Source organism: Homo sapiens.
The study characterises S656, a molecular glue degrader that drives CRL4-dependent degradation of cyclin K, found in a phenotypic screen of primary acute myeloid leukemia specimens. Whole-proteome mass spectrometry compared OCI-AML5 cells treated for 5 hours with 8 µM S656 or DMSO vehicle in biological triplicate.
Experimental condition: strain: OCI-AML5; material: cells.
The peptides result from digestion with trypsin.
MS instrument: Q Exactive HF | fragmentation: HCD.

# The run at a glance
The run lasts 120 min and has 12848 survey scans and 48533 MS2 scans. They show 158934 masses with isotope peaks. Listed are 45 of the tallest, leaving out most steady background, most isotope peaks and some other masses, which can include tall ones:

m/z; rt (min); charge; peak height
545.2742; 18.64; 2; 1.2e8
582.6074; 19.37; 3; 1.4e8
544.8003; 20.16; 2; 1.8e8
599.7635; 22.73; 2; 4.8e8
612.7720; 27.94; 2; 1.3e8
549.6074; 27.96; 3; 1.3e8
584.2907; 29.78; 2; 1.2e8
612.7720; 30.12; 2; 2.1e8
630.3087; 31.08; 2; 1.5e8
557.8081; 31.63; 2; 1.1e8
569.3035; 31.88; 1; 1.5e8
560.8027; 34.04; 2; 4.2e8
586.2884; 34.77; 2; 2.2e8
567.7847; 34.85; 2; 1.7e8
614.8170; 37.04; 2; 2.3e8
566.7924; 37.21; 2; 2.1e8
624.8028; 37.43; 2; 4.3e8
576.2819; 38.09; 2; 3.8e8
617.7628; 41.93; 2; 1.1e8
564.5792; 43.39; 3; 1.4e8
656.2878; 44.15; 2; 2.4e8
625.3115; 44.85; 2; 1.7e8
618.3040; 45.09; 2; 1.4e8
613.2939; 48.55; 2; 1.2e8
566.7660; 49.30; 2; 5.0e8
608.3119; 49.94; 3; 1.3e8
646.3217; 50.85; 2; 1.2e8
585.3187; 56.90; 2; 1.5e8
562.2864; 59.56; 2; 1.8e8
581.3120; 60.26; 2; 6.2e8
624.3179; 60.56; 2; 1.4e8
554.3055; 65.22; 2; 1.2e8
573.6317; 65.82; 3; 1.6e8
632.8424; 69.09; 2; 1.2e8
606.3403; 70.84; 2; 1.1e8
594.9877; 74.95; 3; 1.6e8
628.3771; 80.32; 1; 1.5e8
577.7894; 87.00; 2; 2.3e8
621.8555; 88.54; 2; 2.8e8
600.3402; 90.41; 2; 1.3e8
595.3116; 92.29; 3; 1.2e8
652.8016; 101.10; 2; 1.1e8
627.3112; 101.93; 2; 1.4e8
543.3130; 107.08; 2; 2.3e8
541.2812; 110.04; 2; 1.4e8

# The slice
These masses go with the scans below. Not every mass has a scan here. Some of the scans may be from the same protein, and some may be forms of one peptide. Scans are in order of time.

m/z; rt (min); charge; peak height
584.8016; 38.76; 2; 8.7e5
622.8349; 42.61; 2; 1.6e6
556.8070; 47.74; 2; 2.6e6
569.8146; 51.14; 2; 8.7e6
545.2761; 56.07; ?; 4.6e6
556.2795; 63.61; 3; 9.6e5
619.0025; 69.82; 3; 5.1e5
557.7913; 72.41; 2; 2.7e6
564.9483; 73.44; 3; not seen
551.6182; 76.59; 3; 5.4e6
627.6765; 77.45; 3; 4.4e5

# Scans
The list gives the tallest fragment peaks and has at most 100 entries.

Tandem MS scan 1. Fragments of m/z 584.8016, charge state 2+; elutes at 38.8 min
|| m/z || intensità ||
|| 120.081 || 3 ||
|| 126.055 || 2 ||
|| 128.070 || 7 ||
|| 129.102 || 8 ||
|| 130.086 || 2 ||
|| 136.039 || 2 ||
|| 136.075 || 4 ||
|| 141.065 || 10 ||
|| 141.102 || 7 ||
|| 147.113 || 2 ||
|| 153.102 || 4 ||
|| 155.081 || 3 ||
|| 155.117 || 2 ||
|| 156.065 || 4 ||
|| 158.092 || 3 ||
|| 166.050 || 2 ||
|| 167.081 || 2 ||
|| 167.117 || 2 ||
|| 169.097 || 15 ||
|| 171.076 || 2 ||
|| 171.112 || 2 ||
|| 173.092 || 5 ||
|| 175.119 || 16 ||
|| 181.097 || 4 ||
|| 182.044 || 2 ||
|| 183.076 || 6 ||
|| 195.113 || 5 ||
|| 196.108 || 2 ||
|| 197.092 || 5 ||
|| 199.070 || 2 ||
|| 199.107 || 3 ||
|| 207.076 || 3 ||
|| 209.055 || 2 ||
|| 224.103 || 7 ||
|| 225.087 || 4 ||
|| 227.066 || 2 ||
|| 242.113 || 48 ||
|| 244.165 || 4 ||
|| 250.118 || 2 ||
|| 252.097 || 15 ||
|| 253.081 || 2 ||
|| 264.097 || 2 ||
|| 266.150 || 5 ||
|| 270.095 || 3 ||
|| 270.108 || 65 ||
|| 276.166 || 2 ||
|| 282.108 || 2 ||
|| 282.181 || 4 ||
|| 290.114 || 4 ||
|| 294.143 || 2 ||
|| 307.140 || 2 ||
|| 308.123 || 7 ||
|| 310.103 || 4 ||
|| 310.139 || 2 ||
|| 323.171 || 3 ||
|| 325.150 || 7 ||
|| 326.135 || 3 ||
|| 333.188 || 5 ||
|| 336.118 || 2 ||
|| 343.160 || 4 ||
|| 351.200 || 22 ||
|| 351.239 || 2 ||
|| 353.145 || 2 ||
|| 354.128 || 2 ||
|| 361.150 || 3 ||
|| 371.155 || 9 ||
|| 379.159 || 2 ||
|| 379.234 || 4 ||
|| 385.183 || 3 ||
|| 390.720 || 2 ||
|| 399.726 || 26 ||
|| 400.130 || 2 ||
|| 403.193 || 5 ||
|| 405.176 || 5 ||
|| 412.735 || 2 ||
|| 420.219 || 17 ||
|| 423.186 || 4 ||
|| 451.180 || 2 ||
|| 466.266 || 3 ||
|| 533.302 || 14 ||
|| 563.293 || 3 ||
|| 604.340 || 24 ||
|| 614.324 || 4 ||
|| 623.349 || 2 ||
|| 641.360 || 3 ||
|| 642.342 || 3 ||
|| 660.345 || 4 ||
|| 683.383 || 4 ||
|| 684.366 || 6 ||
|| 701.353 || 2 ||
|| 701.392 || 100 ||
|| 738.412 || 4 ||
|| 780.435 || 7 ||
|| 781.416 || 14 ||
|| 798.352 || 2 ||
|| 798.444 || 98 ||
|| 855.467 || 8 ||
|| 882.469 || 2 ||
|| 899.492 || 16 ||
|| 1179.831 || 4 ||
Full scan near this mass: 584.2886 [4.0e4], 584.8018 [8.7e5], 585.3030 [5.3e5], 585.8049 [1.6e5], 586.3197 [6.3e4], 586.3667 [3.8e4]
Peaks accounted for:
128.070	a1
141.102	internal-PA-CO
156.065	b1
158.092	y1-NH3
167.117	internal-PP-CO
169.097	internal-PA
171.112	internal-TP-CO
175.119	y1
181.097	internal-TP-H2O
195.113	internal-PP
199.107	internal-TP
242.113	a2
252.097	b2-H2O
253.081	b2-NH3
266.150	internal-PPA
270.108	b2
276.166	y2
282.181	internal-PAL
333.188	y3
343.160	a3
351.200	y7++
353.145	b3-H2O
354.128	b3-NH3
371.155	b3
379.234	internal-PPAL
390.720	y8-H2O++
399.726	y8++
403.193	y4-NH3
420.219	y4
451.180	b4-NH3
466.266	internal-PPALS
533.302	y5
604.340	y6
683.383	y7-H2O
684.366	y7-NH3
701.392	y7
780.435	y8-H2O
781.416	y8-NH3
798.444	y8
882.469	y9-NH3
899.492	y9
What it could be:
  [Delta:H(2)C(2)]-ENTPPALSGTR: 0.85
From: Ribonucleoside-diphosphate reductase subunit M2 (RRM2, P31350)

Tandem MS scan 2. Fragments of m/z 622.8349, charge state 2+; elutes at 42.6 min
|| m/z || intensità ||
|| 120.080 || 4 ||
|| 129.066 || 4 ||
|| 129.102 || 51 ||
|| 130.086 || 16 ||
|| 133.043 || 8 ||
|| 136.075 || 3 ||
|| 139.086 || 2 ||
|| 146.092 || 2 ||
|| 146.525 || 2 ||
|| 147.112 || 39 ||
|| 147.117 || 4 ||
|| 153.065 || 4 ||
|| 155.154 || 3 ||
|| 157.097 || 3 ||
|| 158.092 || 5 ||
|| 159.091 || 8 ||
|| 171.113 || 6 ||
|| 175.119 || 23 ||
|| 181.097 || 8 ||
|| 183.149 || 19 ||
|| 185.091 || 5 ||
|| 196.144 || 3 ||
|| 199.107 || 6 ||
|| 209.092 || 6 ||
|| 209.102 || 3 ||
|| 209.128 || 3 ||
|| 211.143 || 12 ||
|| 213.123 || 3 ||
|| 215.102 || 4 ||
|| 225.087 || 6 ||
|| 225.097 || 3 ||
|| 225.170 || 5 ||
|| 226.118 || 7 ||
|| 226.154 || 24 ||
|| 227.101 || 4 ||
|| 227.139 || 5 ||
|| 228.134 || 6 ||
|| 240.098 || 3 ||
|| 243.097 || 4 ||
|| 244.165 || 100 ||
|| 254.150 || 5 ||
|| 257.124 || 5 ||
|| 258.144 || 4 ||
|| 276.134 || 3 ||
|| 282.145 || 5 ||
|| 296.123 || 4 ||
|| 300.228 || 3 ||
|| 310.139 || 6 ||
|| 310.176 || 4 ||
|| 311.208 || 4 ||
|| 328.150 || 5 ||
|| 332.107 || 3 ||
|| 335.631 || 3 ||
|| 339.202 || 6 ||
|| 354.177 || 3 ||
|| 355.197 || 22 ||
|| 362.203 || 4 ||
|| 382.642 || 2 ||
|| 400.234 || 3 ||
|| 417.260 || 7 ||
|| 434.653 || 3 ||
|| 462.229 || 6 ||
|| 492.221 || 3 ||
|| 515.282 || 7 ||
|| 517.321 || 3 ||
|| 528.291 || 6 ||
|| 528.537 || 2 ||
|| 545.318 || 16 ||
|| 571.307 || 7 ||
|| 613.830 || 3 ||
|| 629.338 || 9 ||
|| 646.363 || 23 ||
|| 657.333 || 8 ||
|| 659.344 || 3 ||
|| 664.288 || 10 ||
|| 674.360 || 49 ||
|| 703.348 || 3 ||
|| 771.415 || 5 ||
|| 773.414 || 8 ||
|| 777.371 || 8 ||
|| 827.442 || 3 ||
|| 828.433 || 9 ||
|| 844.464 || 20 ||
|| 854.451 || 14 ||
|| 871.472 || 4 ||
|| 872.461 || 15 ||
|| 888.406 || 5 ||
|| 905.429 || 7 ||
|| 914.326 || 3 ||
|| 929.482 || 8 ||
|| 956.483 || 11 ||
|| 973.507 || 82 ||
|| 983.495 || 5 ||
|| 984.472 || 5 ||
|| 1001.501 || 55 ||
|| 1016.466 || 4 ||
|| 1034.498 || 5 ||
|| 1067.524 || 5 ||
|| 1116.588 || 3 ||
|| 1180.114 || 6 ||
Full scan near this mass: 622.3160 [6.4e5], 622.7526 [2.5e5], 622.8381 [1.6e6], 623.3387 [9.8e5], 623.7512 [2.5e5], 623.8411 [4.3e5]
Peaks accounted for:
120.080	imm(F)
129.102	y1-H2O
130.086	y1-NH3
147.112	y1
226.154	y2-H2O
227.139	y2-NH3
244.165	y2
310.139	internal-EPT-H2O
328.150	internal-EPT
355.197	y3-H2O
400.234	b3-NH3
417.260	b3
517.321	a4
528.291	b4-NH3
545.318	b4
571.307	y5
613.830	parent-H2O++
646.363	a5
657.333	b5-NH3
674.360	b5
771.415	b6
844.464	a7
854.451	b7-H2O
872.461	b7
973.507	a8
983.495	b8-H2O
984.472	b8-NH3
1001.501	b8
What it could be:
  RIFQEPTEPK: 0.99
From: Ribonucleoside-diphosphate reductase subunit M2 (RRM2, P31350)

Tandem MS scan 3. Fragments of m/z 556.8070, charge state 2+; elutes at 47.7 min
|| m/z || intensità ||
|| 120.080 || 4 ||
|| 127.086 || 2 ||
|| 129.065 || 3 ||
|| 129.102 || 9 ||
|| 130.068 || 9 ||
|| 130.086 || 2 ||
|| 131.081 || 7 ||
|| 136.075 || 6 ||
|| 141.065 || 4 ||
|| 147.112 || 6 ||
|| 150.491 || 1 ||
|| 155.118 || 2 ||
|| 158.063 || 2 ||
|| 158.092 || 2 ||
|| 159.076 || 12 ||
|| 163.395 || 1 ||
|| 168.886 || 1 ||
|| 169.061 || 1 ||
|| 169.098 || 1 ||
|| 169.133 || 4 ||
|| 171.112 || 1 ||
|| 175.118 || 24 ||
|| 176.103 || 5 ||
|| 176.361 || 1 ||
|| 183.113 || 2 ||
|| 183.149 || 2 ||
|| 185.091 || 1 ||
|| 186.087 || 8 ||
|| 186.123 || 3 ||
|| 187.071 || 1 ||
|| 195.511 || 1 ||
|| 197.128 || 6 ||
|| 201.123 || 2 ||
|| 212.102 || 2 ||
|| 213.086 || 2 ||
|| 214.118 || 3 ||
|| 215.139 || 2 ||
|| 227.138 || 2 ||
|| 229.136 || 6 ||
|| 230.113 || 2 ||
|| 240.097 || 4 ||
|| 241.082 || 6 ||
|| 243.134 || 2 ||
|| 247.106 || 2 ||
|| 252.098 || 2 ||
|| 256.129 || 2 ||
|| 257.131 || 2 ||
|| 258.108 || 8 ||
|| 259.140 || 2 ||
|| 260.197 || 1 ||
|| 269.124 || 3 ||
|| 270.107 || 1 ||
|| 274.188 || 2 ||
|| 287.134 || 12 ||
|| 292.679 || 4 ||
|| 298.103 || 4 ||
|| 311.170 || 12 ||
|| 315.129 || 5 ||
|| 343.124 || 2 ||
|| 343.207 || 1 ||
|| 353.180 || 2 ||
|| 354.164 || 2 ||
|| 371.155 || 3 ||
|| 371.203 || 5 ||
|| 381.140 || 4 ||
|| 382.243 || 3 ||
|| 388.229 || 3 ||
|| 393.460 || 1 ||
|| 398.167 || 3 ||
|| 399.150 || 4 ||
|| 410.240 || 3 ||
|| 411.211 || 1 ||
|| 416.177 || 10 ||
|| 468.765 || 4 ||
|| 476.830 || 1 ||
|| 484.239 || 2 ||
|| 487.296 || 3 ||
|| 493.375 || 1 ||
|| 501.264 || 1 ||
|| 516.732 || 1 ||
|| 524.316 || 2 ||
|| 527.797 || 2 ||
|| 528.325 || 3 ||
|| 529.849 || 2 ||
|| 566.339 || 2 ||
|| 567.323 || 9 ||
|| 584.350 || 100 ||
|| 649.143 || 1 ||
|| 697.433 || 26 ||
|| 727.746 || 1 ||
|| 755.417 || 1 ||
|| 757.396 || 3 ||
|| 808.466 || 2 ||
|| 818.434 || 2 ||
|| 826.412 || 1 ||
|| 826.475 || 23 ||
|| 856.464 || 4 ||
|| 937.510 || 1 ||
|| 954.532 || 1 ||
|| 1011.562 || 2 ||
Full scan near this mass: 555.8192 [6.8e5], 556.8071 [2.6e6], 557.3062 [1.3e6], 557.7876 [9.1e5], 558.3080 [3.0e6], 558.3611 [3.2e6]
Peaks accounted for:
131.081	a2
141.065	b2-H2O
158.092	y1-NH3
159.076	b2
169.133	internal-PV-CO
175.118	y1
186.087	internal-GQ
186.123	internal-VN-CO
197.128	internal-PV
214.118	internal-VN
215.139	internal-EI-CO
230.113	internal-QE-CO
240.097	internal-QE-H2O
243.134	internal-EI
258.108	internal-QE
259.140	a3
269.124	b3-H2O
270.107	b3-NH3
274.188	y2
287.134	b3
292.679	y5++
311.170	internal-PVN
315.129	internal-GQE
371.203	y3-NH3
388.229	y3
398.167	b4-H2O
399.150	b4-NH3
410.240	internal-PVNV
416.177	b4
468.765	y8-H2O++
487.296	y4
567.323	y5-NH3
584.350	y5
697.433	y6
808.466	y7-H2O
826.475	y7
937.510	y8-NH3
954.532	y8
1011.562	y9
What it could be:
  TGQEIPVNVR: 0.99
From: Cytosolic non-specific dipeptidase (CNDP2, Q96KP4)

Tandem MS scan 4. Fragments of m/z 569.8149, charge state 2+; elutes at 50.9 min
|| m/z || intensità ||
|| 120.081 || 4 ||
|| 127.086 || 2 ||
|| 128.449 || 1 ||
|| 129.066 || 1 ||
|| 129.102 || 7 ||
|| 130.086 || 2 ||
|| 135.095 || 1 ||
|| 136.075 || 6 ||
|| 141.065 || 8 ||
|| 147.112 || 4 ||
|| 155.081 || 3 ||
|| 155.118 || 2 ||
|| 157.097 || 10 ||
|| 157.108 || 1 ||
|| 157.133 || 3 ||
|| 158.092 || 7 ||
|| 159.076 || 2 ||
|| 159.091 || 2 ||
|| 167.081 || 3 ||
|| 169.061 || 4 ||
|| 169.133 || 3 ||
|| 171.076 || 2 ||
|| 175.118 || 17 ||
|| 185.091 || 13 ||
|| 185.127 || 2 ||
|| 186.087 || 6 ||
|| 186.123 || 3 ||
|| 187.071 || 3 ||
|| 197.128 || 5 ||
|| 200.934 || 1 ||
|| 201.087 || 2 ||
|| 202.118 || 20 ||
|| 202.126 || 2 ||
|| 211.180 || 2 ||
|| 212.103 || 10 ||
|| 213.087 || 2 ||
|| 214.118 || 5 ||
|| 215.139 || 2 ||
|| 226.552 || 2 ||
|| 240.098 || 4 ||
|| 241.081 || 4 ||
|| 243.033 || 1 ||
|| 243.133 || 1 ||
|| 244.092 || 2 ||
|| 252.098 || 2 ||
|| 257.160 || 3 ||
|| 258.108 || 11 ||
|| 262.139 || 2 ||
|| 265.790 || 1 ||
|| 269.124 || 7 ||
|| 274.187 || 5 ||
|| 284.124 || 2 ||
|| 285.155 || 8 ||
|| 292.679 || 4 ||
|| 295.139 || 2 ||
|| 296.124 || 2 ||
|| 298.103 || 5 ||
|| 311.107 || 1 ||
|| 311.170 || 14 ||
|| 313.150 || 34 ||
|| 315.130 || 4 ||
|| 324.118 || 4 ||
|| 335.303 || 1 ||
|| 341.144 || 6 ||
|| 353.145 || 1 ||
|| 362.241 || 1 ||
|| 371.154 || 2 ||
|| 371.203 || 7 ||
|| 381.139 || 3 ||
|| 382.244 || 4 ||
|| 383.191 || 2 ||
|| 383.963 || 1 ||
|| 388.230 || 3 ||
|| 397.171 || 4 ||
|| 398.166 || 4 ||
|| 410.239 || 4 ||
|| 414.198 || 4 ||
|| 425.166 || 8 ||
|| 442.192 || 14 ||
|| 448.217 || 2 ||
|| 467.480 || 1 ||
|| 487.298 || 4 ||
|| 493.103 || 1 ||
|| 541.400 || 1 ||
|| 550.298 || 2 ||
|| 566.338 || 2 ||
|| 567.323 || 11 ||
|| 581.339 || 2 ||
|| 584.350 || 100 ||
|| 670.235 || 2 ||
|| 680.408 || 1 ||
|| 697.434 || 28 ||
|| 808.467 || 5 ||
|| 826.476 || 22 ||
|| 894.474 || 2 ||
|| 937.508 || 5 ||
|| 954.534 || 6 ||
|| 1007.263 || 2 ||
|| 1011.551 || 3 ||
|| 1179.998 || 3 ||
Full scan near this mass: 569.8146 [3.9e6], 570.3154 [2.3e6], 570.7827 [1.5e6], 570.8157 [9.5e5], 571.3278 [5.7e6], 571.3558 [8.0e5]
Against scan 3, this peptide measures about 26.02 Da heavier. Shared peaks include scan 3's y3, y4, y5, y5++, y6, y7, y8 and y9. Moved by the same mass: that scan's b2 to 185.091, b3 to 313.150, b4 to 442.192.
Peaks accounted for:
157.097	a2
157.108	y1-H2O
158.092	y1-NH3
167.081	b2-H2O
169.133	internal-PV-CO
175.118	y1
185.091	b2
186.087	internal-GQ
186.123	internal-VN-CO
197.128	internal-PV
214.118	internal-VN
215.139	internal-EI-CO
240.098	internal-QE-H2O
243.133	internal-EI
257.160	y2-NH3
258.108	internal-QE
274.187	y2
285.155	a3
292.679	y5++
295.139	b3-H2O
296.124	b3-NH3
311.170	internal-PVN
313.150	b3
315.130	internal-GQE
371.203	y3-NH3
388.230	y3
410.239	internal-PVNV
414.198	a4
425.166	b4-NH3
442.192	b4
487.298	y4
567.323	y5-NH3
584.350	y5
680.408	y6-NH3
697.434	y6
808.467	y7-H2O
826.476	y7
937.508	y8-NH3
954.534	y8
1011.551	y9
What it could be:
  [Delta:H(2)C(2)]-TGQEIPVNVR: 0.85
From: Cytosolic non-specific dipeptidase (CNDP2, Q96KP4)

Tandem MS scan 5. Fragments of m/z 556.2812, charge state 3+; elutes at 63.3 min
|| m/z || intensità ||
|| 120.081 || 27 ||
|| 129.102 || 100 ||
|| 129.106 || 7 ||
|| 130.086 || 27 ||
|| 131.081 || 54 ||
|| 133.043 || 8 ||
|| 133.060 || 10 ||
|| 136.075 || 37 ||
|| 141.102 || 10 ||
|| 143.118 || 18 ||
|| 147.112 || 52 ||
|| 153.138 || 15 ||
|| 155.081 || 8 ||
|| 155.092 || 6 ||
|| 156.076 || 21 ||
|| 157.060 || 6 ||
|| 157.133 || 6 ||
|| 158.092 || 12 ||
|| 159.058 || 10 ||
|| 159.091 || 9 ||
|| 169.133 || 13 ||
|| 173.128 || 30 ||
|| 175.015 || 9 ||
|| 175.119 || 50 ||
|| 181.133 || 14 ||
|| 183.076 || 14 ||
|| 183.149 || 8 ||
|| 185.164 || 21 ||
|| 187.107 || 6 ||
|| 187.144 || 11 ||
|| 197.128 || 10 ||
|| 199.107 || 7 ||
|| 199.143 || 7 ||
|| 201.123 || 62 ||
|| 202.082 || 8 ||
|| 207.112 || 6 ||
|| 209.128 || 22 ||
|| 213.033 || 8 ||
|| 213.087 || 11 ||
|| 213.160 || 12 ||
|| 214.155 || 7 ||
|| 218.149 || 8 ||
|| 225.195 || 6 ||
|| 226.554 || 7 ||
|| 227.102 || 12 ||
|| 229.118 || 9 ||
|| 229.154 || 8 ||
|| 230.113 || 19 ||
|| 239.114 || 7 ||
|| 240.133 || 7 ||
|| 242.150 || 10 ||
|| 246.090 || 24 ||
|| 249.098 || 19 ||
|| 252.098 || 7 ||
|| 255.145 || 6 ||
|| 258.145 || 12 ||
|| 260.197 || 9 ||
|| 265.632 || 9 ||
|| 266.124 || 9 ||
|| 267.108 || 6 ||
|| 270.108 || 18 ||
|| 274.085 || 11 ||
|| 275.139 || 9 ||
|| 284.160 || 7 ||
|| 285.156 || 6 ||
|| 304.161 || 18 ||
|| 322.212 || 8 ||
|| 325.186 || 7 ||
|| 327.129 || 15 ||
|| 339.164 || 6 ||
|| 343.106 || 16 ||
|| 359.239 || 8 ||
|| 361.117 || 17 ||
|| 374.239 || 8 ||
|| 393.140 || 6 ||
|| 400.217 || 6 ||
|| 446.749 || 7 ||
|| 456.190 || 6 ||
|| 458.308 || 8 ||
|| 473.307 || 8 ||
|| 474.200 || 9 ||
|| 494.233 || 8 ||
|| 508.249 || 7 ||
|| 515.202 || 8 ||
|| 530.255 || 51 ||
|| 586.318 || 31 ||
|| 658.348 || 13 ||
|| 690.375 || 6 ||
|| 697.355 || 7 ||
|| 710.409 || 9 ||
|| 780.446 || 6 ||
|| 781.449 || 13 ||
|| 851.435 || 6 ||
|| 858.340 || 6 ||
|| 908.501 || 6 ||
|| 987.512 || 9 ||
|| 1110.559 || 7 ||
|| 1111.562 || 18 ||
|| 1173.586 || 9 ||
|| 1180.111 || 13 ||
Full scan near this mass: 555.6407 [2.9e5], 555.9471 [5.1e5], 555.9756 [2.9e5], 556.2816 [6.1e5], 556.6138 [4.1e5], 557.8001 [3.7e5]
Peaks accounted for:
158.092	y1-NH3
159.091	imm(W)
175.119	y1
201.123	a2
229.118	b2
265.632	y4++
304.161	y2
339.164	b3-H2O
494.233	b4
530.255	y4
658.348	y5
987.512	y8
1173.586	y9
What it could be:
  DIQHWESLKPEER: 0.90
From: Ribonucleoside-diphosphate reductase subunit M2 (RRM2, P31350)
Looks chimeric with: ITQLVSDQANHVLAR (3+, m/z 555.64): y3 359.239, y4 458.308, y7 780.446, y8 908.501, y10 1110.559

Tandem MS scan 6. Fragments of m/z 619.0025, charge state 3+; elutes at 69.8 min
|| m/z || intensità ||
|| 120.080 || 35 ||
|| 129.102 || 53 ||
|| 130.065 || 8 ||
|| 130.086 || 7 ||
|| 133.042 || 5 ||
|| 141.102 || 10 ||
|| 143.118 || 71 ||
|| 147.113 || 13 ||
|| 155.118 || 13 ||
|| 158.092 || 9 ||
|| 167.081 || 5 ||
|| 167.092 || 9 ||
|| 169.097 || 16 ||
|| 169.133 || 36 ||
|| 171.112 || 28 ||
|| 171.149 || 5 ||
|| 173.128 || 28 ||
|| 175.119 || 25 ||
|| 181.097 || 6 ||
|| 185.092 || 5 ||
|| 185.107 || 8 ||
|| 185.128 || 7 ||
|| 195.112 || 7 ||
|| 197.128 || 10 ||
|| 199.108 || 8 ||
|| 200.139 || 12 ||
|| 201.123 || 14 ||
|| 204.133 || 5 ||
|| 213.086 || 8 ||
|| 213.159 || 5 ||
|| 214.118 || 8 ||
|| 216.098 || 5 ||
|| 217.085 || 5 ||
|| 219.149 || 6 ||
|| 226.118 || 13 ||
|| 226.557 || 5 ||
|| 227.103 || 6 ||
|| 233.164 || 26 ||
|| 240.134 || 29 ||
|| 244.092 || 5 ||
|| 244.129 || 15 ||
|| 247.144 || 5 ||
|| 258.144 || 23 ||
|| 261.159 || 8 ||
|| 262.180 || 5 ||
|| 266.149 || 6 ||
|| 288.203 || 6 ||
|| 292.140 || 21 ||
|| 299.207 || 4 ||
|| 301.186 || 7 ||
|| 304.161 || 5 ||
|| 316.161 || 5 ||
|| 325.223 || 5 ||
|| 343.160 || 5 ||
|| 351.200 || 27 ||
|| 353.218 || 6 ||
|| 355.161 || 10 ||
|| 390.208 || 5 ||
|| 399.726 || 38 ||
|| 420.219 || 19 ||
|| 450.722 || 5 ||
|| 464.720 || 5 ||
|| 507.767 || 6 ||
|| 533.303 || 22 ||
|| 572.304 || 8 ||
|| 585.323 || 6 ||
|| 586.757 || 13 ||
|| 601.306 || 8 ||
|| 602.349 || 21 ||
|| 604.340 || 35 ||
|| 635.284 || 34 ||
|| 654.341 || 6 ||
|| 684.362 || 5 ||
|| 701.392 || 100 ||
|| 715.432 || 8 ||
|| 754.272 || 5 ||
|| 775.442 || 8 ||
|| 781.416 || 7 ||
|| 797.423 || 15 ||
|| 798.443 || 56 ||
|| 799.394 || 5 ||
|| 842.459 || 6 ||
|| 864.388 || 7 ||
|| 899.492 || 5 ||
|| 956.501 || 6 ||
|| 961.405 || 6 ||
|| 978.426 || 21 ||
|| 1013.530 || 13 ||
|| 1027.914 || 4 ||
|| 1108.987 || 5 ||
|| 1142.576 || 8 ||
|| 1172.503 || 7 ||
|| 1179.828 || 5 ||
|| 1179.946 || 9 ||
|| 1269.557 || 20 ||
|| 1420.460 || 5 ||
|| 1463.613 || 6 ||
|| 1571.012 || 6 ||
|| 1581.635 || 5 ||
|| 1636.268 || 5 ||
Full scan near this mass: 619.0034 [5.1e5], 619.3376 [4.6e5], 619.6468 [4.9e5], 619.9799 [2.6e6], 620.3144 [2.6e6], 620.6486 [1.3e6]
Relative to scan 1, the neutral mass is about 686.40 Da heavier. The peaks in common include scan 1's y4, y5, y6, y7, y7++, y8, y8++ and y9. Moved by the same mass: scan 1's b1 to 842.459 (b8 here), b2 to 956.501 (b9 here).
Peaks accounted for:
141.102	internal-PA-CO
143.118	a2
158.092	y1-NH3
169.097	internal-PA
171.112	b2
173.128	internal-LS-CO
175.119	y1
181.097	internal-TP-H2O
185.128	internal-AL
195.112	internal-PP
199.108	internal-TP
201.123	internal-LS
213.159	internal-LV
216.098	internal-NT
240.134	b3-H2O
244.092	internal-EN
244.129	internal-DK
258.144	b3
266.149	internal-PPA
316.161	y3-NH3
351.200	y7++
353.218	b4-H2O
399.726	y8++
420.219	y4
533.303	y5
585.323	b6
604.340	y6
684.362	y7-NH3
701.392	y7
781.416	y8-NH3
798.443	y8
842.459	b8
899.492	y9
956.501	b9
1013.530	y10
1142.576	y11
What it could be:
  GLSLVDKENTPPALSGTR: 0.99
From: Ribonucleoside-diphosphate reductase subunit M2 (RRM2, P31350)

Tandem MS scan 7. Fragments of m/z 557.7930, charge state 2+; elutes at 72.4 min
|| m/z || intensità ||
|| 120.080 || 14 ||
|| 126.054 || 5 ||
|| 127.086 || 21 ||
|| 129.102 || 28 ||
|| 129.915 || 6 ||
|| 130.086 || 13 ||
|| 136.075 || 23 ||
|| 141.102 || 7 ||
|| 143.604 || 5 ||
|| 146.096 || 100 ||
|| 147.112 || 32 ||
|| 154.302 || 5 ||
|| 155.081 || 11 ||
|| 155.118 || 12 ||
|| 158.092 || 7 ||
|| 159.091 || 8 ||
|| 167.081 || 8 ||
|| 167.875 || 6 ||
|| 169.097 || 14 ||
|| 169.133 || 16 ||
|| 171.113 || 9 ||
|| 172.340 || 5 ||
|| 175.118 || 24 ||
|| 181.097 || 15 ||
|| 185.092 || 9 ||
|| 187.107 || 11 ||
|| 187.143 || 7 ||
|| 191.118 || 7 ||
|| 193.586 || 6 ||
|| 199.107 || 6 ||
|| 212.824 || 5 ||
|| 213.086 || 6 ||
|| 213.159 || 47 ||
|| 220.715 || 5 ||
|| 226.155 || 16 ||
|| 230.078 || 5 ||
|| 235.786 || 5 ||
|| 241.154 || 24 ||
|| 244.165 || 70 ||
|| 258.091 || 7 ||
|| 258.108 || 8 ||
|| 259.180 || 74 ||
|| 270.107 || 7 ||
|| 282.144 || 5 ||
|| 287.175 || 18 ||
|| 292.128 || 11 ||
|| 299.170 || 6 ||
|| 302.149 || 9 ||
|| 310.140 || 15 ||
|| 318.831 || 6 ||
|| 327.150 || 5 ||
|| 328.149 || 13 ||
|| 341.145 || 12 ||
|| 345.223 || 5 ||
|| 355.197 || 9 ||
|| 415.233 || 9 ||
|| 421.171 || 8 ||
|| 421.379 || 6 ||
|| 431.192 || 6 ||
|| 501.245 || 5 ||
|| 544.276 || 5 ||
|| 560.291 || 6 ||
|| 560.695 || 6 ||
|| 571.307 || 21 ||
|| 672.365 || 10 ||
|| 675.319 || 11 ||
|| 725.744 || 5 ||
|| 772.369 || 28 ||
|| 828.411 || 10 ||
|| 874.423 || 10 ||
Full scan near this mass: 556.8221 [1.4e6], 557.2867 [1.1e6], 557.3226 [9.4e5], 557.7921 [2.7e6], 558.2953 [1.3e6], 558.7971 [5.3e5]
Compared with scan 2, this peptide measures about 130.08 Da lighter. Recurring here: scan 2's y1, y2 and y5. Moved by the same mass: that scan's b3 to 287.175 (b2 here), b4 to 415.233 (b3 here), b5 to 544.276 (b4 here).
Peaks accounted for:
120.080	imm(F)
129.102	y1-H2O
130.086	y1-NH3
147.112	y1
226.155	y2-H2O
244.165	y2
259.180	a2
287.175	b2
310.140	internal-EPT-H2O
328.149	internal-EPT
355.197	y3-H2O
415.233	b3
544.276	b4
571.307	y5
828.411	y7
What it could be:
  [Delta:H(2)C(2)]-IFQEPTEPK: 0.85
From: Ribonucleoside-diphosphate reductase subunit M2 (RRM2, P31350)

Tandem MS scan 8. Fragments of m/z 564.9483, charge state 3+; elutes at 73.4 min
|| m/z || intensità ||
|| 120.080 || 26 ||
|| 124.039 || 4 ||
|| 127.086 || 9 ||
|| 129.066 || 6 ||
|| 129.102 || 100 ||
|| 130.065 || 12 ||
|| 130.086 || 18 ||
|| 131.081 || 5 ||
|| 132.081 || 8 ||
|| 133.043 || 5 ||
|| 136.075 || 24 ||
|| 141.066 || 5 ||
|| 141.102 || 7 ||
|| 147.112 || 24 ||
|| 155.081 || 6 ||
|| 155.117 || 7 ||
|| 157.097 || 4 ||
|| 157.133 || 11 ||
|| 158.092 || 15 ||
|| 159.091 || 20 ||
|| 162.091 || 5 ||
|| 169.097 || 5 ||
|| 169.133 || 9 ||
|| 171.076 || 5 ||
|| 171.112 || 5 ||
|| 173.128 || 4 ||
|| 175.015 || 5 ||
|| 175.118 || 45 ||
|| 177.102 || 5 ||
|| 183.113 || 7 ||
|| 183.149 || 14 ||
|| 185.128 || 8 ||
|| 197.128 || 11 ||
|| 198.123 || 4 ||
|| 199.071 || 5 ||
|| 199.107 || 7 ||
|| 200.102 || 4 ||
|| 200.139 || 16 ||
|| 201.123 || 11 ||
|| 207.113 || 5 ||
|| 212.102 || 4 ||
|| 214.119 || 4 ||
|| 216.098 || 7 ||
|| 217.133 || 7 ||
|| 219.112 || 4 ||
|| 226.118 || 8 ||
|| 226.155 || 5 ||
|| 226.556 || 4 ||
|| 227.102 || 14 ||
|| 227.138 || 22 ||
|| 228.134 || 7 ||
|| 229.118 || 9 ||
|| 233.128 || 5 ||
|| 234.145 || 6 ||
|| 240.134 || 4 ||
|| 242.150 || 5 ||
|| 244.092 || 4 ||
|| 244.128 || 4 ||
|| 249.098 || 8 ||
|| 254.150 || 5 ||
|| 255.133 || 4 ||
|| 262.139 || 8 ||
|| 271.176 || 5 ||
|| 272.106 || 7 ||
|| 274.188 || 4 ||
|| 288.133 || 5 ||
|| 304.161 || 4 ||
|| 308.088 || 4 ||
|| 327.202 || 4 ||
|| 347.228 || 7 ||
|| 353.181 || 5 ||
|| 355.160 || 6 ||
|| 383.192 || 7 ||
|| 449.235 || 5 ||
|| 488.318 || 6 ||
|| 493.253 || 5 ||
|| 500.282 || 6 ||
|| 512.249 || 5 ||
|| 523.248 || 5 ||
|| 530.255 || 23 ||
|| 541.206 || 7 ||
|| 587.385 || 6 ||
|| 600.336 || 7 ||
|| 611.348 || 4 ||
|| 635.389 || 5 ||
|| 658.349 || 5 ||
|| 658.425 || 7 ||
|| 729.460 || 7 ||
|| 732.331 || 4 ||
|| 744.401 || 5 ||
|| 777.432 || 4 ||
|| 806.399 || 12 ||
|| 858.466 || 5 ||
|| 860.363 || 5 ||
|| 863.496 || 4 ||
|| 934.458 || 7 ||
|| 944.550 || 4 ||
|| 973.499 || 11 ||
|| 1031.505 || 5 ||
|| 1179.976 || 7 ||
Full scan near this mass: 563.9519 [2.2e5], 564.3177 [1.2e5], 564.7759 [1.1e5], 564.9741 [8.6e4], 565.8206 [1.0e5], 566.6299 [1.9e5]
Relative to scan 5, this peptide measures about 26.00 Da heavier. Recurring here: scan 5's y1, y2, y4 and y5.
Peaks accounted for:
158.092	y1-NH3
159.091	imm(W)
175.118	y1
227.138	a2
255.133	b2
304.161	y2
383.192	b3
512.249	y4-H2O
530.255	y4
658.349	y5
858.466	y7
What it could be:
  [Delta:H(2)C(2)]-DIQHWESLKPEER: 0.85
From: Ribonucleoside-diphosphate reductase subunit M2 (RRM2, P31350)

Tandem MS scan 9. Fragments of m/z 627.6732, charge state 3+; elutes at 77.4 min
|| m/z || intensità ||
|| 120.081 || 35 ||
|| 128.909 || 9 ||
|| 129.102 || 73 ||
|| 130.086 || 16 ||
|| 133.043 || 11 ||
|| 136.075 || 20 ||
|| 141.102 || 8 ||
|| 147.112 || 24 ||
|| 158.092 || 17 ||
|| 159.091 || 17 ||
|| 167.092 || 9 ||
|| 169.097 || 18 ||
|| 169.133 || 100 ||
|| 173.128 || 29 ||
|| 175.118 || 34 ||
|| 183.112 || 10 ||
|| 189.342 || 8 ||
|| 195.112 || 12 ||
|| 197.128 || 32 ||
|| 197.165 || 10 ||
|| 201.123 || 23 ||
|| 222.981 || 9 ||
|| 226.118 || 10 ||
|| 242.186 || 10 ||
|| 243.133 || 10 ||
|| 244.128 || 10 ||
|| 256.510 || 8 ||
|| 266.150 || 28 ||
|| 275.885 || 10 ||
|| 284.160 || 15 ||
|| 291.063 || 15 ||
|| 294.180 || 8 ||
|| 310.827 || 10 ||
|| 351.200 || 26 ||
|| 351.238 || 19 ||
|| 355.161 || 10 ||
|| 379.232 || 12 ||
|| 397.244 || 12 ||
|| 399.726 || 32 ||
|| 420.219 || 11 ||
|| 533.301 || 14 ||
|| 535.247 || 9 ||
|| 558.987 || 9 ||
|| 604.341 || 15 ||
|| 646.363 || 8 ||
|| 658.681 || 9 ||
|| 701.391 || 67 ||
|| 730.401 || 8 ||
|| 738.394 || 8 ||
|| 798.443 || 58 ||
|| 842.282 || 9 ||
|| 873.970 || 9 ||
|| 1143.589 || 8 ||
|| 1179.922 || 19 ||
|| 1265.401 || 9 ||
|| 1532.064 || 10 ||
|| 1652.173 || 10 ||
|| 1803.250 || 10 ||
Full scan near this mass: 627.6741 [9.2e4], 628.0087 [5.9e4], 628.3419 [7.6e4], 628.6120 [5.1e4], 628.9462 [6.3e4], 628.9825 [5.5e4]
Against scan 6, the neutral mass is about 26.01 Da heavier. Shared peaks include that scan's y1, y4, y5, y6, y7, y7++, y8 and y8++. Shifted by that mass: that scan's b2 to 197.128, b3 to 284.160.
Peaks accounted for:
141.102	internal-PA-CO
158.092	y1-NH3
169.097	internal-PA
169.133	a2
173.128	internal-LS-CO
175.118	y1
183.112	internal-LS-H2O
195.112	internal-PP
197.128	b2
201.123	internal-LS
244.128	internal-DK
266.150	b3-H2O
284.160	b3
351.200	y7++
379.232	b4-H2O
397.244	b4
399.726	y8++
420.219	y4
533.301	y5
604.341	y6
701.391	y7
798.443	y8
What it could be:
  [Delta:H(2)C(2)]-GLSLVDKENTPPALSGTR: 0.90
From: Ribonucleoside-diphosphate reductase subunit M2 (RRM2, P31350)

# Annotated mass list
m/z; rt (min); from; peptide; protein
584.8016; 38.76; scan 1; [Delta:H(2)C(2)]-ENTPPALSGTR; RRM2
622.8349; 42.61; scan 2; RIFQEPTEPK; RRM2
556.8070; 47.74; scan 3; TGQEIPVNVR; CNDP2
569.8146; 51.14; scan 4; [Delta:H(2)C(2)]-TGQEIPVNVR; CNDP2
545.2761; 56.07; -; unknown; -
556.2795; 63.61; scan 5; DIQHWESLKPEER; RRM2
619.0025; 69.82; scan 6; GLSLVDKENTPPALSGTR; RRM2
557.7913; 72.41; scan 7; [Delta:H(2)C(2)]-IFQEPTEPK; RRM2
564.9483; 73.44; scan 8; [Delta:H(2)C(2)]-DIQHWESLKPEER; RRM2
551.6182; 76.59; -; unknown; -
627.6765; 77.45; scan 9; [Delta:H(2)C(2)]-GLSLVDKENTPPALSGTR; RRM2

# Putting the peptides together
- Scans 1, 2, 5, 6, 7, 8 and 9: 5 peptides of Ribonucleoside-diphosphate reductase subunit M2 (RRM2, P31350). These scans cover residues 24-41, 50-59 and 112-124 of its 389 residues.